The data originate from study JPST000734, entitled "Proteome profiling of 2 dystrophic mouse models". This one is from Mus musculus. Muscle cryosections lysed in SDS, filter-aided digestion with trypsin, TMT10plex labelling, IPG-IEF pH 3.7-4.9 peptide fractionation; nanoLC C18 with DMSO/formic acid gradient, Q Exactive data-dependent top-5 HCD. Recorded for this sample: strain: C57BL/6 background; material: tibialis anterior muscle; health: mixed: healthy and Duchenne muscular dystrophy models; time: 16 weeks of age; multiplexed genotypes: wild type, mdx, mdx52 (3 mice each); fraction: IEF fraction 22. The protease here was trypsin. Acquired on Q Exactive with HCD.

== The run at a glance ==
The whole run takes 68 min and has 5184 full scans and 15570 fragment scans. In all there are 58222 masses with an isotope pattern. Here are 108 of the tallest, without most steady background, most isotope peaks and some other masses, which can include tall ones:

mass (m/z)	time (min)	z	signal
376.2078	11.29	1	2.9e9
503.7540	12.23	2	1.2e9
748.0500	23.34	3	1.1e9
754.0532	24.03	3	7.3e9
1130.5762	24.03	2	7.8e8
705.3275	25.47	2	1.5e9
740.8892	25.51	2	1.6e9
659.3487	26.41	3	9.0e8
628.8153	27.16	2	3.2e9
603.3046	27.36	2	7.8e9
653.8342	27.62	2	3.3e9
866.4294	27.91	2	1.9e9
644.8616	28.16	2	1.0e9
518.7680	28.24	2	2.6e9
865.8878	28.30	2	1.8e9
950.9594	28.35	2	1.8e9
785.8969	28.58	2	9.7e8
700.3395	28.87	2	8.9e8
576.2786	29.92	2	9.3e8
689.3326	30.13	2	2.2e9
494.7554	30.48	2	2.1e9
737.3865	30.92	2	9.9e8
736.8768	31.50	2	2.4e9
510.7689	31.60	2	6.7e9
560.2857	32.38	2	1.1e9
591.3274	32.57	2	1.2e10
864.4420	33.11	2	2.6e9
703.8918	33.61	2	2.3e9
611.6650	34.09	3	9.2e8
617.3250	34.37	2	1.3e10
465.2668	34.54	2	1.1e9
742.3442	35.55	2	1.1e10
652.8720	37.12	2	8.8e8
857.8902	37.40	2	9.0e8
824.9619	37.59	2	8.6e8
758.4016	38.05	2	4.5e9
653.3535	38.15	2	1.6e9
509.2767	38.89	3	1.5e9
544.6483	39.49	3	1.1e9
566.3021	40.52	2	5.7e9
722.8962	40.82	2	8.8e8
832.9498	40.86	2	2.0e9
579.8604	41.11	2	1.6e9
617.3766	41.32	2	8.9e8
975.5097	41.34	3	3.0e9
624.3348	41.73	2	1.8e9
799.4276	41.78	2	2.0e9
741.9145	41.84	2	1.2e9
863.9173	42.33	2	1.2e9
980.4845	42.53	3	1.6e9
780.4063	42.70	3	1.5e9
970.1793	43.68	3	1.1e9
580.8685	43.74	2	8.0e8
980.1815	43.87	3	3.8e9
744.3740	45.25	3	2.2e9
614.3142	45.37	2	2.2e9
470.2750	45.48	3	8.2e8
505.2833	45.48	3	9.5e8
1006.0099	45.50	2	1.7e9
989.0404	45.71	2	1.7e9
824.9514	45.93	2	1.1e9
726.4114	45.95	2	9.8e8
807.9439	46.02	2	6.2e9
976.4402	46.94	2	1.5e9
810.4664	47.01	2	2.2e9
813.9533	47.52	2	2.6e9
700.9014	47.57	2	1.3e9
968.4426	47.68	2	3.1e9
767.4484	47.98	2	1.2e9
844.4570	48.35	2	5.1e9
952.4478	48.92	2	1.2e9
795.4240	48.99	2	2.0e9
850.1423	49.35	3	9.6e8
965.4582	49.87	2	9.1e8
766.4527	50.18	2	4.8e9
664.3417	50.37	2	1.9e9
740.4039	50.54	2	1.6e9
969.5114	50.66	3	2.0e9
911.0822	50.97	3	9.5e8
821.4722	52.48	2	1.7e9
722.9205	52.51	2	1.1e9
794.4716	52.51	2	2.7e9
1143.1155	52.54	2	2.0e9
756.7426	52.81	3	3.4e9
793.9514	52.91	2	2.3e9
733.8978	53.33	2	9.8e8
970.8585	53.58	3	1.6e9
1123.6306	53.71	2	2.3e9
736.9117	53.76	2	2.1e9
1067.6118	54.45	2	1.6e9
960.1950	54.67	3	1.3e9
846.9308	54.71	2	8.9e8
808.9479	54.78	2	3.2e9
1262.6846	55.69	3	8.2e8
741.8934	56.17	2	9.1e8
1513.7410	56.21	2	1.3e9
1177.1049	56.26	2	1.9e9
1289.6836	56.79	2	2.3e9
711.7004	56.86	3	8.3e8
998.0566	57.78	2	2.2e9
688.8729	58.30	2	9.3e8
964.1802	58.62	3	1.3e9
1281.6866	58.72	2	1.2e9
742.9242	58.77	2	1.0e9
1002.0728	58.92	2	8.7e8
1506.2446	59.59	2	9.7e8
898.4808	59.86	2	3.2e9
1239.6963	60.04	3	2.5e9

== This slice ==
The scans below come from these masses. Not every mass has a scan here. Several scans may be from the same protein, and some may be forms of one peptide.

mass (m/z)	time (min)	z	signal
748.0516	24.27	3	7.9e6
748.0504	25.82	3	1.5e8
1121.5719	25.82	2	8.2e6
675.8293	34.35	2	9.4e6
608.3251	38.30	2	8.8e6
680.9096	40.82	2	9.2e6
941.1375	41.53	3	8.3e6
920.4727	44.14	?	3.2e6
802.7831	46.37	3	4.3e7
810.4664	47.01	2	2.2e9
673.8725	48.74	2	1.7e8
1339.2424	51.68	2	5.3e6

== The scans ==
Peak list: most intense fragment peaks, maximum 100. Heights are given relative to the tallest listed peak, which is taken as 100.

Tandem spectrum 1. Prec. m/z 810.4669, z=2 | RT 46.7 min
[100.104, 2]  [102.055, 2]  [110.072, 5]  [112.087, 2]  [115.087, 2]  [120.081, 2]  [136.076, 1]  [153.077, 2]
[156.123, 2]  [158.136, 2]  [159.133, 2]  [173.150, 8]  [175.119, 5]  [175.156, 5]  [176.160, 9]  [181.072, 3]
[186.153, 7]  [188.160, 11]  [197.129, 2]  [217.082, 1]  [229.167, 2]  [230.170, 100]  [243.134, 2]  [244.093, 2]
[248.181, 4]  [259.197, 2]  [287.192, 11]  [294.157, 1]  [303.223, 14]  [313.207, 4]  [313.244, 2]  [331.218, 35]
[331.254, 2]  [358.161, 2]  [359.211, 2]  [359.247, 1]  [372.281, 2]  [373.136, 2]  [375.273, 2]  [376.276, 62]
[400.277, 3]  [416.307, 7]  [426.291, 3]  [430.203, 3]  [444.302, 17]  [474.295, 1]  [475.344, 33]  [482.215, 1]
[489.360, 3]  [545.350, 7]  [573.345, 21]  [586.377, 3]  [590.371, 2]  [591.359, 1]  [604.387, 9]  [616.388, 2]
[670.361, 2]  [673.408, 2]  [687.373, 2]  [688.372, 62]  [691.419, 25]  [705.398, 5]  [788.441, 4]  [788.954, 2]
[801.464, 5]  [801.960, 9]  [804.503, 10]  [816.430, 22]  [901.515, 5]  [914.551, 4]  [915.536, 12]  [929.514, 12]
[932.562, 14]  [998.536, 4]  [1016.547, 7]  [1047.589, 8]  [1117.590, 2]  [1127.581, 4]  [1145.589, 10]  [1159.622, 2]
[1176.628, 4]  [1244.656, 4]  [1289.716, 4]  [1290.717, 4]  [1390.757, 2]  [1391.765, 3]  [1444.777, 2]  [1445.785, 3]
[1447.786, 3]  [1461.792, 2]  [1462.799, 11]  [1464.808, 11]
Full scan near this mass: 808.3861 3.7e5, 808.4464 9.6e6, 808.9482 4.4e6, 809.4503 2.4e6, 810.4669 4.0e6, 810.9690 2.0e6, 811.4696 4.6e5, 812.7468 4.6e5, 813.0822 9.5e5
Annotated peaks: 376.276 is y1; 475.344 is y2; 604.387 is y3; 691.419 is y4; 804.503 is y5; 932.562 is y6; 1047.589 is y7; 1176.628 is y8; 1289.716 is y9; 331.218 is b1; 444.302 is b2; 573.345 is b3; 688.372 is b4; 816.430 is b5; 929.514 is b6; 1016.547 is b7; 1145.589 is b8; 1244.656 is b9; 359.247 is y1-17; 586.377 is y3-18; 673.408 is y4-18; 914.551 is y6-18; 915.536 is y6-17; 426.291 is b2-18; 670.361 is b4-18; 998.536 is b7-18; 1127.581 is b8-18; 303.223 is a1; 416.307 is a2; 545.350 is a3; 901.515 is a6; 1117.590 is a8; 801.464 is precursor-18^2; 801.960 is precursor-17^2; 217.082 is int SE; 243.134 is int LE; 244.093 is int DQ; 358.161 is int LED; 373.136 is int EDQ; 102.055 is E immonium; 230.170 is cleaved tag; 1290.717 is y9+i
Candidate: (tmt)-TLEDQLSEVK(tmt)
Chance of being right: 99%

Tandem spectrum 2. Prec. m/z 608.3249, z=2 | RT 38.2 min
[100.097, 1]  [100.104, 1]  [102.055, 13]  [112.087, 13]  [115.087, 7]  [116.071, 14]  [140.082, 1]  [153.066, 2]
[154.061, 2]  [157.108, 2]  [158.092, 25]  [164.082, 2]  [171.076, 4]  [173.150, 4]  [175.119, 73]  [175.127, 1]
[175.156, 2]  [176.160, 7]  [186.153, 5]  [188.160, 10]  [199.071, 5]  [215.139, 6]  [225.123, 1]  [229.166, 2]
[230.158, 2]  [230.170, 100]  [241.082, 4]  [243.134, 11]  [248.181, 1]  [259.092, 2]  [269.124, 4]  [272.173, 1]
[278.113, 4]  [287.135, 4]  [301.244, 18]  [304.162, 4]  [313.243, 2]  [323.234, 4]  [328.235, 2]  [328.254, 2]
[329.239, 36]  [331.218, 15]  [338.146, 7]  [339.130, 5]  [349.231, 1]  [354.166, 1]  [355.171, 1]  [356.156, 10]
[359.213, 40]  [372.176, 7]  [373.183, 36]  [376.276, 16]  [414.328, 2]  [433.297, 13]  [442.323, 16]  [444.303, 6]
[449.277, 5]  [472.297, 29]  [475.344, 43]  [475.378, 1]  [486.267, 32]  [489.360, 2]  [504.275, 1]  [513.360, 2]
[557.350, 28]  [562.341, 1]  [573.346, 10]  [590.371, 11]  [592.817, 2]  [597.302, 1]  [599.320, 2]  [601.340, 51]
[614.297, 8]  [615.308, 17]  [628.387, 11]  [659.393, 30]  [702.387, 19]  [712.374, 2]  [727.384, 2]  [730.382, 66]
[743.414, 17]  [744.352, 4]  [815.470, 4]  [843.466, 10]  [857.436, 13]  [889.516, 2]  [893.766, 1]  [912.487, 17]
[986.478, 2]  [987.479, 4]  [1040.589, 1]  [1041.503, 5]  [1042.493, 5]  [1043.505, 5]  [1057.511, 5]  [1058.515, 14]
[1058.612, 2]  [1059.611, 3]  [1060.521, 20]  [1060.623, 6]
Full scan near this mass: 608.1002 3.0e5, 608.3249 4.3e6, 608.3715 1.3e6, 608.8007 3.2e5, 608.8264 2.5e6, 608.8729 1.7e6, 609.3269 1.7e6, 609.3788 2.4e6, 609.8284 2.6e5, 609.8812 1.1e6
Annotated peaks: 175.119 is y1; 304.162 is y2; 373.183 is y3; 486.267 is y4; 615.308 is y5; 744.352 is y6; 857.436 is y7; 359.213 is b1; 472.297 is b2; 601.340 is b3; 730.382 is b4; 843.466 is b5; 912.487 is b6; 157.108 is y1-18; 158.092 is y1-17; 287.135 is y2-17; 355.171 is y3-18; 356.156 is y3-17; 597.302 is y5-18; 712.374 is b4-18; 331.218 is a1; 444.303 is a2; 573.346 is a3; 702.387 is a4; 815.470 is a5; 599.320 is precursor-18^2; 171.076 is int S(-h2o)E-28; 199.071 is int S(-h2o)E; 215.139 is int LE-28; 225.123 is int LE-18; 241.082 is int EE-18; 243.134 is int LE; 259.092 is int EE; 354.166 is int LEE-18; 372.176 is int LEE; 102.055 is E immonium; 112.087 is R-17 immonium; 230.170 is cleaved tag
Candidate: (tmt)-ELEEIS(-h2o)ER
Chance of being right: 45%
Other possibilities: (tmt)-ELEELS(-h2o)ER, 45%
The I/L forms fit the peaks equally well.

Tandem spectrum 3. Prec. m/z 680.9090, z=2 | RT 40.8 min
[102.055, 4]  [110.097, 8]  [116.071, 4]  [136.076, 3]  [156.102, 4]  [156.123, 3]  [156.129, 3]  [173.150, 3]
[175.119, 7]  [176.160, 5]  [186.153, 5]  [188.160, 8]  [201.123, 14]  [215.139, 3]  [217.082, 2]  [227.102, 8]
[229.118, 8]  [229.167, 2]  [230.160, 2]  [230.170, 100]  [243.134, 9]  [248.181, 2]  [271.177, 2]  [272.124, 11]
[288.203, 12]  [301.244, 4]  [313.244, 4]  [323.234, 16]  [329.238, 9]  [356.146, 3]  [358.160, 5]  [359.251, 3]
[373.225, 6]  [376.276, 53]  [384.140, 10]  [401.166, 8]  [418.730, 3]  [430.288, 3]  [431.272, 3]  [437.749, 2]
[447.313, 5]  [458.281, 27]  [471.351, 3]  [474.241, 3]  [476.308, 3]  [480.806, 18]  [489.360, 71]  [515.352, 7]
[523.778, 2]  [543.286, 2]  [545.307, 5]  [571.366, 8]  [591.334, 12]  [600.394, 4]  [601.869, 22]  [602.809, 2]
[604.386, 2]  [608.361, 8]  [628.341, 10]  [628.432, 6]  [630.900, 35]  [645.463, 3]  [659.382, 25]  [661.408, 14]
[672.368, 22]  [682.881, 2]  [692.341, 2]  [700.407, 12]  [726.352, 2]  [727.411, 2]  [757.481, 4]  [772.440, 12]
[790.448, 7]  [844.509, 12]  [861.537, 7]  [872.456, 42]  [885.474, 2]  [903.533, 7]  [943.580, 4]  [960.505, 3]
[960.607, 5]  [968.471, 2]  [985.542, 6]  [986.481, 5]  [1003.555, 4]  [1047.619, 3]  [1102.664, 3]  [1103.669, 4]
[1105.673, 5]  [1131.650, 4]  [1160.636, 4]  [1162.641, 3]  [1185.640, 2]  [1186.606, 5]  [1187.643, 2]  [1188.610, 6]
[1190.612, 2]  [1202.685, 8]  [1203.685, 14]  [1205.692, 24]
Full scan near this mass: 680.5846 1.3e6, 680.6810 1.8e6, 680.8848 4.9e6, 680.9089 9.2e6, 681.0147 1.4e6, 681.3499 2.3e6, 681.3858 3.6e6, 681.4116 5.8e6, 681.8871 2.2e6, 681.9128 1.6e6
Annotated peaks: 376.276 is y1; 489.360 is y2; 604.386 is y3; 661.408 is y4; 790.448 is y5; 903.533 is y6; 458.281 is b1; 571.366 is b2; 700.407 is b3; 872.456 is b5; 985.542 is b6; 359.251 is y1-17; 471.351 is y2-18; 772.440 is y5-18; 430.288 is a1; 102.055 is E immonium; 230.170 is cleaved tag
Candidate: (tmt)-K(succ)LEGDLK(tmt)
Chance of being right: 45%
Other possibilities: (tmt)-K(succ)LEGDIK(tmt), 45%
The I/L forms fit the peaks equally well.

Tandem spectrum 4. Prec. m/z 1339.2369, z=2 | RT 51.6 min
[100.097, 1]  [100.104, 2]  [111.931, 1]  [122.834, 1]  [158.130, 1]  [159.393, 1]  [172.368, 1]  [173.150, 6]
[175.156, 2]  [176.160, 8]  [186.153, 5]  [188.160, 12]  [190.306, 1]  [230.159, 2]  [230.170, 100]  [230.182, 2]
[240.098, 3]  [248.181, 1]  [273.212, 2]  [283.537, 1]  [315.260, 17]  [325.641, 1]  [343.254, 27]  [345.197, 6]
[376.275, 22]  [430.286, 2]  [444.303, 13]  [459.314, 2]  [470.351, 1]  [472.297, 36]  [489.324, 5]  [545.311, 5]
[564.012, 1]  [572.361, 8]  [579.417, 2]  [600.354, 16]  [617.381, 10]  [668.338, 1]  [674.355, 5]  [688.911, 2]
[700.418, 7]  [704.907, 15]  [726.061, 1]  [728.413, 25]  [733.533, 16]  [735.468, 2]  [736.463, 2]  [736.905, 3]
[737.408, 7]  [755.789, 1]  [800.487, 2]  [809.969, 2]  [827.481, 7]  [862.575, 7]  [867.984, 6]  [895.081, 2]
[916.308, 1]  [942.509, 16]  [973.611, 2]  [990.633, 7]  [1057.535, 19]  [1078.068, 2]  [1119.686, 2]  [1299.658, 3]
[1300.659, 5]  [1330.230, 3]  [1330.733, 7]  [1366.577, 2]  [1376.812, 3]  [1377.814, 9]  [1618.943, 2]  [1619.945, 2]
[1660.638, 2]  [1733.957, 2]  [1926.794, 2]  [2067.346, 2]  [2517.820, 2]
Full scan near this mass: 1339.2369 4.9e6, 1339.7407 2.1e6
Annotated peaks: 376.275 is y1; 733.533 is y2; 862.575 is y3; 990.633 is y4; 1119.686 is y5; 1376.812 is y8; 688.911 is y8^2; 1618.943 is y10; 809.969 is y10^2; 1733.957 is y11; 343.254 is b1; 472.297 is b2; 600.354 is b3; 728.413 is b4; 973.611 is y4-17; 315.260 is a1; 444.303 is a2; 572.361 is a3; 700.418 is a4; 1330.230 is precursor-18^2; 230.170 is cleaved tag; 1330.733 is precursor-18^2+i; 1619.945 is y10+i
Candidate: (tmt)-LEQQTDDLEGSLEQEK(tmt)K(tmt)
Chance of being right: 90%

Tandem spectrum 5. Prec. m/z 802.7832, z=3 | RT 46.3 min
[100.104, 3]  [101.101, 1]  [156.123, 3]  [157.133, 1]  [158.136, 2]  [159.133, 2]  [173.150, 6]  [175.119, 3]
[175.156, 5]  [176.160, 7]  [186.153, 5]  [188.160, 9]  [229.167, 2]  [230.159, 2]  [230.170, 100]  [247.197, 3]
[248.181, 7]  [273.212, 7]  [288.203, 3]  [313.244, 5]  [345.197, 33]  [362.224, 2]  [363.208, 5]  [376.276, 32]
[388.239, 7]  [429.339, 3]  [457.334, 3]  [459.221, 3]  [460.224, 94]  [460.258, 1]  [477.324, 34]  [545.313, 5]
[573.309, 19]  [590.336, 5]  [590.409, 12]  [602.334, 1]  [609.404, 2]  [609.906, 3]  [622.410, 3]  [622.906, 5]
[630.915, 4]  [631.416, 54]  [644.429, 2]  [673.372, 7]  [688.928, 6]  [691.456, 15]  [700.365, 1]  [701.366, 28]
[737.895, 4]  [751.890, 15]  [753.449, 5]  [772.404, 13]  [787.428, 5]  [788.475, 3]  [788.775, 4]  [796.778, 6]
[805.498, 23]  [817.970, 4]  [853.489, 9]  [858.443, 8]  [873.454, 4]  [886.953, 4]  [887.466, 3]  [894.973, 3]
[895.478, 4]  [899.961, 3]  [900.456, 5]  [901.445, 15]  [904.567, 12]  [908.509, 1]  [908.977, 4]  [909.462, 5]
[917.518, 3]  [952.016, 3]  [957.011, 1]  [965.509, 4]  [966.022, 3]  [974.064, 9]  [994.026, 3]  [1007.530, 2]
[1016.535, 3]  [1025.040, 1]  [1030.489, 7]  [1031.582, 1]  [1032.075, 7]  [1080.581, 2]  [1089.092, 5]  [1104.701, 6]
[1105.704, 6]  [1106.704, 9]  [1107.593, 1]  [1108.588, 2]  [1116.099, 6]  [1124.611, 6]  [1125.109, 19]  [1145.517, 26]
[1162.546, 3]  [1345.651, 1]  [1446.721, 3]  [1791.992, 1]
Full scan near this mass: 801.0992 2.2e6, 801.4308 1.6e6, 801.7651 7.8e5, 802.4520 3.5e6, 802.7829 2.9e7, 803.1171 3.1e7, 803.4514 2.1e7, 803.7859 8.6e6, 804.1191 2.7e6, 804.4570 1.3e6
Annotated peaks: 376.276 is y1; 477.324 is y2; 590.409 is y3; 691.456 is y4; 805.498 is y5; 904.567 is y6; 631.416 is y7^2; 688.928 is y8^2; 753.449 is y9^2; 817.970 is y10^2; 853.489 is y11^2; 917.518 is y12^2; 974.064 is y13^2; 1031.582 is y14^2; 345.197 is b1; 460.224 is b2; 573.309 is b3; 701.366 is b4; 772.404 is b5; 901.445 is b6; 1030.489 is b7; 1145.517 is b8; 751.890 is b9^2; 858.443 is b11^2; 908.977 is b12^2; 965.509 is b13^2; 230.159 is y2-18^2; 788.475 is y5-17; 622.410 is y7-18^2; 622.906 is y7-17^2; 908.509 is y12-18^2; 899.961 is b12-18^2; 900.456 is b12-17^2; 1007.530 is b14-17^2; 545.313 is a3; 673.372 is a4; 873.454 is a6; 796.778 is precursor-18^3; 429.339 is int K(tmt)V-28; 457.334 is int K(tmt)V; 602.334 is int EDK(tmt); 230.170 is cleaved tag
Candidate: (tmt)-DDLQAEEDK(tmt)VNTLTK(tmt)
Chance of being right: 99%

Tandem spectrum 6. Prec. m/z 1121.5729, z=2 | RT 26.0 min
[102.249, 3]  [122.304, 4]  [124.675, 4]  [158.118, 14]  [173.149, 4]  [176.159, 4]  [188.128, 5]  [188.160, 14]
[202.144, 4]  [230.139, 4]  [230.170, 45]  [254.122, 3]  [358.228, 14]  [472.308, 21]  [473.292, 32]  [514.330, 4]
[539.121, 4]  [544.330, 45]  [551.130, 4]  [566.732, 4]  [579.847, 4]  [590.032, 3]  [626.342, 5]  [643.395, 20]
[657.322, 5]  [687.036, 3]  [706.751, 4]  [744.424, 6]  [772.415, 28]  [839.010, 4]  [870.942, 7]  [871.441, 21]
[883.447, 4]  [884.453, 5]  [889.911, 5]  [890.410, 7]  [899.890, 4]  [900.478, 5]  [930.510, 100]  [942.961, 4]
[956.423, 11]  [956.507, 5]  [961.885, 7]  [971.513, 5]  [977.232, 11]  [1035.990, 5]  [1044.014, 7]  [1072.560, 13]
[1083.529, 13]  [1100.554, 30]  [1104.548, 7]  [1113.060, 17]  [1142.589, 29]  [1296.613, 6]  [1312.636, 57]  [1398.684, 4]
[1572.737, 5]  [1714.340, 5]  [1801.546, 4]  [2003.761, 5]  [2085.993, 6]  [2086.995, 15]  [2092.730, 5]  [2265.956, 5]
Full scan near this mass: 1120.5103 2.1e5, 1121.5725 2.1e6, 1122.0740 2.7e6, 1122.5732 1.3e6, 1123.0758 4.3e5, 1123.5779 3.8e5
Annotated peaks: 473.292 is y2; 544.330 is y3; 643.395 is y4; 930.510 is y7; 1142.589 is y9; 942.961 is y15^2; 358.228 is b1; 514.330 is b2; 772.415 is b4; 900.478 is b5; 971.513 is b6; 1100.554 is b7; 1312.636 is b9; 626.342 is b3-17; 883.447 is b5-17; 1083.529 is b7-17; 744.424 is a4; 1072.560 is a7; 1113.060 is precursor-17^2; 230.170 is cleaved tag
Candidate: (tmt)-QREEQAEPDGTEVAD(-h2o)K(tmt)
Chance of being right: 90%

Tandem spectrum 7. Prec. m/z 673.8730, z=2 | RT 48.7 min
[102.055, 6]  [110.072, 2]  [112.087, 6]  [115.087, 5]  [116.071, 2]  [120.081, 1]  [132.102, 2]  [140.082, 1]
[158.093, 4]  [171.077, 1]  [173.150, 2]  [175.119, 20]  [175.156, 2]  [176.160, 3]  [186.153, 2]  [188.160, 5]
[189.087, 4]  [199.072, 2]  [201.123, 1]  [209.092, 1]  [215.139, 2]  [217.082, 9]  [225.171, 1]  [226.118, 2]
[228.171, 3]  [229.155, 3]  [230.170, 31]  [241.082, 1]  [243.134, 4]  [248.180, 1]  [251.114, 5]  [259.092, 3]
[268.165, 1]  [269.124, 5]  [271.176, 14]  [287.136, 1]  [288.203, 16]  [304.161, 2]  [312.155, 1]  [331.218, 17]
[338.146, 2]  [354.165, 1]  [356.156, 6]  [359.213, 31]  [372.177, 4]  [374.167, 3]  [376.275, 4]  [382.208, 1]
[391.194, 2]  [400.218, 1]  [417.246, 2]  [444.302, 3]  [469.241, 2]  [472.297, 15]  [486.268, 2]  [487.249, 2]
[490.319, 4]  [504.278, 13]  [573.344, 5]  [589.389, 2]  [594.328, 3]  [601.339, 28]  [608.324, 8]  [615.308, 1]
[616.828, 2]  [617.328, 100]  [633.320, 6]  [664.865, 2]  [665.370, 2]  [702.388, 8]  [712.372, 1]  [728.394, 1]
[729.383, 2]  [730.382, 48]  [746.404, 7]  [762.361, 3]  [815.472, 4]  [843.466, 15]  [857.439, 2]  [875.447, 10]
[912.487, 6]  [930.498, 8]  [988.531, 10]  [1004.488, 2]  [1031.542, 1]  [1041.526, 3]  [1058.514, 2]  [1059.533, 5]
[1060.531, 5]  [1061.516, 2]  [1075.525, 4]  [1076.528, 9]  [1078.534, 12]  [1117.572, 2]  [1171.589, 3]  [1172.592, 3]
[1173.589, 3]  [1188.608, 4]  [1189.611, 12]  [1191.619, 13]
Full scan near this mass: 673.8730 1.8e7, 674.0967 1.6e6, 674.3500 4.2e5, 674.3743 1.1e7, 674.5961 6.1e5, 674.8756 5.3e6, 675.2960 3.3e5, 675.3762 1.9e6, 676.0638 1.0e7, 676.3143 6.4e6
Annotated peaks: 132.102 is y1; 288.203 is y2; 417.246 is y3; 504.278 is y4; 746.404 is y6; 875.447 is y7; 988.531 is y8; 359.213 is b1; 472.297 is b2; 601.339 is b3; 730.382 is b4; 843.466 is b5; 930.498 is b6; 1059.533 is b7; 608.324 is b8^2; 271.176 is y2-17; 400.218 is y3-17; 486.268 is y4-18; 487.249 is y4-17; 728.394 is y6-18; 729.383 is y6-17; 857.439 is y7-18; 712.372 is b4-18; 912.487 is b6-18; 1041.526 is b7-18; 331.218 is a1; 444.302 is a2; 573.344 is a3; 702.388 is a4; 815.472 is a5; 1031.542 is a7; 664.865 is precursor-18^2; 189.087 is int SE-28; 199.072 is int SE-18; 201.123 is int LS; 215.139 is int LE-28; 217.082 is int SE; 241.082 is int EE-18; 243.134 is int LE; 259.092 is int EE; 354.165 is int LEE-18; 372.177 is int LEE; 102.055 is E immonium; 112.087 is R-17 immonium; 230.170 is cleaved tag; 665.370 is precursor-18^2+i; 1060.531 is b7+i
Candidate: (tmt)-ELEELSERL
Chance of being right: 50%
Other possibilities: (tmt)-ELEEISERL, 50%
The I/L forms fit the peaks equally well.

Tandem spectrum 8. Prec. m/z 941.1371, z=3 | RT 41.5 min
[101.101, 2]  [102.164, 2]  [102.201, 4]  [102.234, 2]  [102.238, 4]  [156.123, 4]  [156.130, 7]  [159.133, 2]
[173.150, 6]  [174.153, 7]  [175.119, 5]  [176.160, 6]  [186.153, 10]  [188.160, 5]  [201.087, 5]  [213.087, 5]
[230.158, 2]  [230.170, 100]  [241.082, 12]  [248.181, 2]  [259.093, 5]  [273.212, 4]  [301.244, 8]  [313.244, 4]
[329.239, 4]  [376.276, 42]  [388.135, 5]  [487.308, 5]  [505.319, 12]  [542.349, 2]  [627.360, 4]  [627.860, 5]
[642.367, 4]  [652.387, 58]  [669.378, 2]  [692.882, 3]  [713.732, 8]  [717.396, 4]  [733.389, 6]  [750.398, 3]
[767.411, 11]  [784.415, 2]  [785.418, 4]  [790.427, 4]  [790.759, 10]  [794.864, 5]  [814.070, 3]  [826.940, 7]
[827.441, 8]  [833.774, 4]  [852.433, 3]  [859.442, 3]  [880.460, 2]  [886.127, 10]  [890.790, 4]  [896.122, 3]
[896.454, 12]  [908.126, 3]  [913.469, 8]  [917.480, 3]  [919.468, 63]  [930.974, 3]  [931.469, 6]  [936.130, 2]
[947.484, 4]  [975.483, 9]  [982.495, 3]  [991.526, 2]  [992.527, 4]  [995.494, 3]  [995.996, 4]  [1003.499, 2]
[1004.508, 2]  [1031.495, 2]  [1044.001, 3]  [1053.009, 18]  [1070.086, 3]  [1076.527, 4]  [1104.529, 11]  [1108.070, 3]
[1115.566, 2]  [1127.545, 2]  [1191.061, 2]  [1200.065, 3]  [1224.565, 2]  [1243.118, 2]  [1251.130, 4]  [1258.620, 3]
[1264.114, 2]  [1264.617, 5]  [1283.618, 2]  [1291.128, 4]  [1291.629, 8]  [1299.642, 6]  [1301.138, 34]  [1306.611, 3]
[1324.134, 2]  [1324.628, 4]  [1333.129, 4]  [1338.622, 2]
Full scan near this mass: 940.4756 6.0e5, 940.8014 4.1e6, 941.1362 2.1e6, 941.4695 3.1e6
Annotated peaks: 376.276 is y1; 505.319 is y2; 652.387 is y3; 767.411 is y4; 896.454 is y5; 627.360 is y6^2; 692.882 is y7^2; 785.418 is y9^2; 975.483 is b6; 1104.529 is b7; 487.308 is y2-18; 947.484 is a6; 1076.527 is a7; 919.468 is precursor-64^3; 230.170 is cleaved tag; 627.860 is y6^2+i
Candidate: (tmt)-SAETEK(succ)EM(ox)ANMK(tmt)EDFEK(tmt) as its M+1 isotope
Chance of being right: 80%
Other possibilities: (tmt)-SAETEK(succ)EMANM(ox)K(tmt)EDFEK(tmt) as its M+1 isotope, 10%
Localization is not certain.

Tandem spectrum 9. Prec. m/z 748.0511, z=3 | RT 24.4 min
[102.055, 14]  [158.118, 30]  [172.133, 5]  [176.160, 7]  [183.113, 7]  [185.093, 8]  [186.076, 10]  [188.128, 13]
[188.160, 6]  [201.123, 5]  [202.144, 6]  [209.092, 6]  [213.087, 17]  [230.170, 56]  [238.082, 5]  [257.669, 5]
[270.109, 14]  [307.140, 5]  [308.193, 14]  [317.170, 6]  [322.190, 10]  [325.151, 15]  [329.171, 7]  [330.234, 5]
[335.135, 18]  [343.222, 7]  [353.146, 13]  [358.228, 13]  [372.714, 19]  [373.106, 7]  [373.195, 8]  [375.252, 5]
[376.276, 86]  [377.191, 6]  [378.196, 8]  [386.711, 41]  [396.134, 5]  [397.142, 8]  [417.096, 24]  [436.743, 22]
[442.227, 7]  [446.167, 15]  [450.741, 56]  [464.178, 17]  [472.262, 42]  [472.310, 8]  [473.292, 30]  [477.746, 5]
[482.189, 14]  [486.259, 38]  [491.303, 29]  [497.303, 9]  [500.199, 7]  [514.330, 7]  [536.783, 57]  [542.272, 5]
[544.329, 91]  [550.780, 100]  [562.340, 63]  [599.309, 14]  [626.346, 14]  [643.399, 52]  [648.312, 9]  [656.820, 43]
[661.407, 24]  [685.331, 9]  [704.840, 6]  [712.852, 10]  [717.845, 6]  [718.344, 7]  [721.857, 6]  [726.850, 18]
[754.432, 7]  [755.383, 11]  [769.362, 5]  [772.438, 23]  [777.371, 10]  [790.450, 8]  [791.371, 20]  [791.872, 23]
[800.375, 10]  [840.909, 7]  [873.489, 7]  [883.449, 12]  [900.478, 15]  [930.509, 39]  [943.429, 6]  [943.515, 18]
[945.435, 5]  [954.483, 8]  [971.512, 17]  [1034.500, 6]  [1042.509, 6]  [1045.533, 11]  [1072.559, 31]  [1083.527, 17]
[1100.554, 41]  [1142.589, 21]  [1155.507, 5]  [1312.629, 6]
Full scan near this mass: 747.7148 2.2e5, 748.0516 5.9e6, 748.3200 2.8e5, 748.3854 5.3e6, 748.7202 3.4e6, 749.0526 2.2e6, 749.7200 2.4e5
Same neutral mass as scan 6, in a different charge state, but 2 min earlier. A modification may sit on another residue here, which would move the fragments between the two sites. Recurring here: scan 6's b1, b2, b5, b6, b7, b9, y7 and y9.
Annotated peaks: 376.276 is y1; 491.303 is y2; 562.340 is y3; 661.407 is y4; 790.450 is y5; 873.489 is y6; 930.509 is y7; 1045.533 is y8; 1142.589 is y9; 358.228 is b1; 514.330 is b2; 257.669 is b2^2; 322.190 is b3^2; 386.711 is b4^2; 900.478 is b5; 450.741 is b5^2; 971.512 is b6; 486.259 is b6^2; 1100.554 is b7; 550.780 is b7^2; 599.309 is b8^2; 1312.629 is b9; 656.820 is b9^2; 685.331 is b10^2; 726.850 is b11^2; 791.371 is b12^2; 840.909 is b13^2; 473.292 is y2-18; 544.329 is y3-18; 643.399 is y4-18; 772.438 is y5-18; 791.872 is y13-17^2; 497.303 is b2-17; 626.346 is b3-17; 755.383 is b4-17; 378.196 is b4-17^2; 883.449 is b5-17; 442.227 is b5-17^2; 954.483 is b6-17; 477.746 is b6-17^2; 1083.527 is b7-17; 542.272 is b7-17^2; 648.312 is b9-17^2; 717.845 is b11-18^2; 330.234 is a1; 943.515 is a6; 1072.559 is a7; 185.093 is int PD-28; 213.087 is int PD; 270.109 is int PDG; 353.146 is int PDGT(-h2o); 482.189 is int PDGT(-h2o)E; 102.055 is E immonium; 230.170 is cleaved tag; 718.344 is b11-18^2+i
Candidate: (tmt)-QREEQAEPDGT(-h2o)EVADK(tmt)
Chance of being right: 65%
Other possibilities: (tmt)-QREEQAEPDGTE(-h2o)VADK(tmt), 20%
Localization is not certain.

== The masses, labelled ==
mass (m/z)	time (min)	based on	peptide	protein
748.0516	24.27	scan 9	(tmt)-QREEQAEPDGT(-h2o)EVADK(tmt) (site uncertain)	Myh4 (or a close relative)
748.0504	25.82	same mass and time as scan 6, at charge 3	(tmt)-QREEQAEPDGTEVAD(-h2o)K(tmt)	Myh4 (or a close relative)
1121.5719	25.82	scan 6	(tmt)-QREEQAEPDGTEVAD(-h2o)K(tmt)	Myh4 (or a close relative)
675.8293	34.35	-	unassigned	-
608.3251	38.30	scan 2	(tmt)-ELEEIS(-h2o)ER (I or L uncertain)	Myh4 (or a close relative)
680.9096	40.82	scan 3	(tmt)-K(succ)LEGDLK(tmt) (I or L uncertain)	Myh4 (or a close relative)
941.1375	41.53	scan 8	(tmt)-SAETEK(succ)EM(ox)ANMK(tmt)EDFEK(tmt) as its M+1 isotope (site uncertain)	Myh4
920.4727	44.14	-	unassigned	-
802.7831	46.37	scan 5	(tmt)-DDLQAEEDK(tmt)VNTLTK(tmt)	Myh4 (or a close relative)
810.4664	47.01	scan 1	(tmt)-TLEDQLSEVK(tmt)	Myh4
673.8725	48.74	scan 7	(tmt)-ELEELSERL (I or L uncertain)	Myh4 (or a close relative)
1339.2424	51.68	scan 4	(tmt)-LEQQTDDLEGSLEQEK(tmt)K(tmt)	a variant or close relative of Myh4

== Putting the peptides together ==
- Scans 1, 2, 3, 4, 5, 6, 7, 8 and 9: 8 peptides of Myosin-4 (Myh4, Q5SX39) or of its close relatives.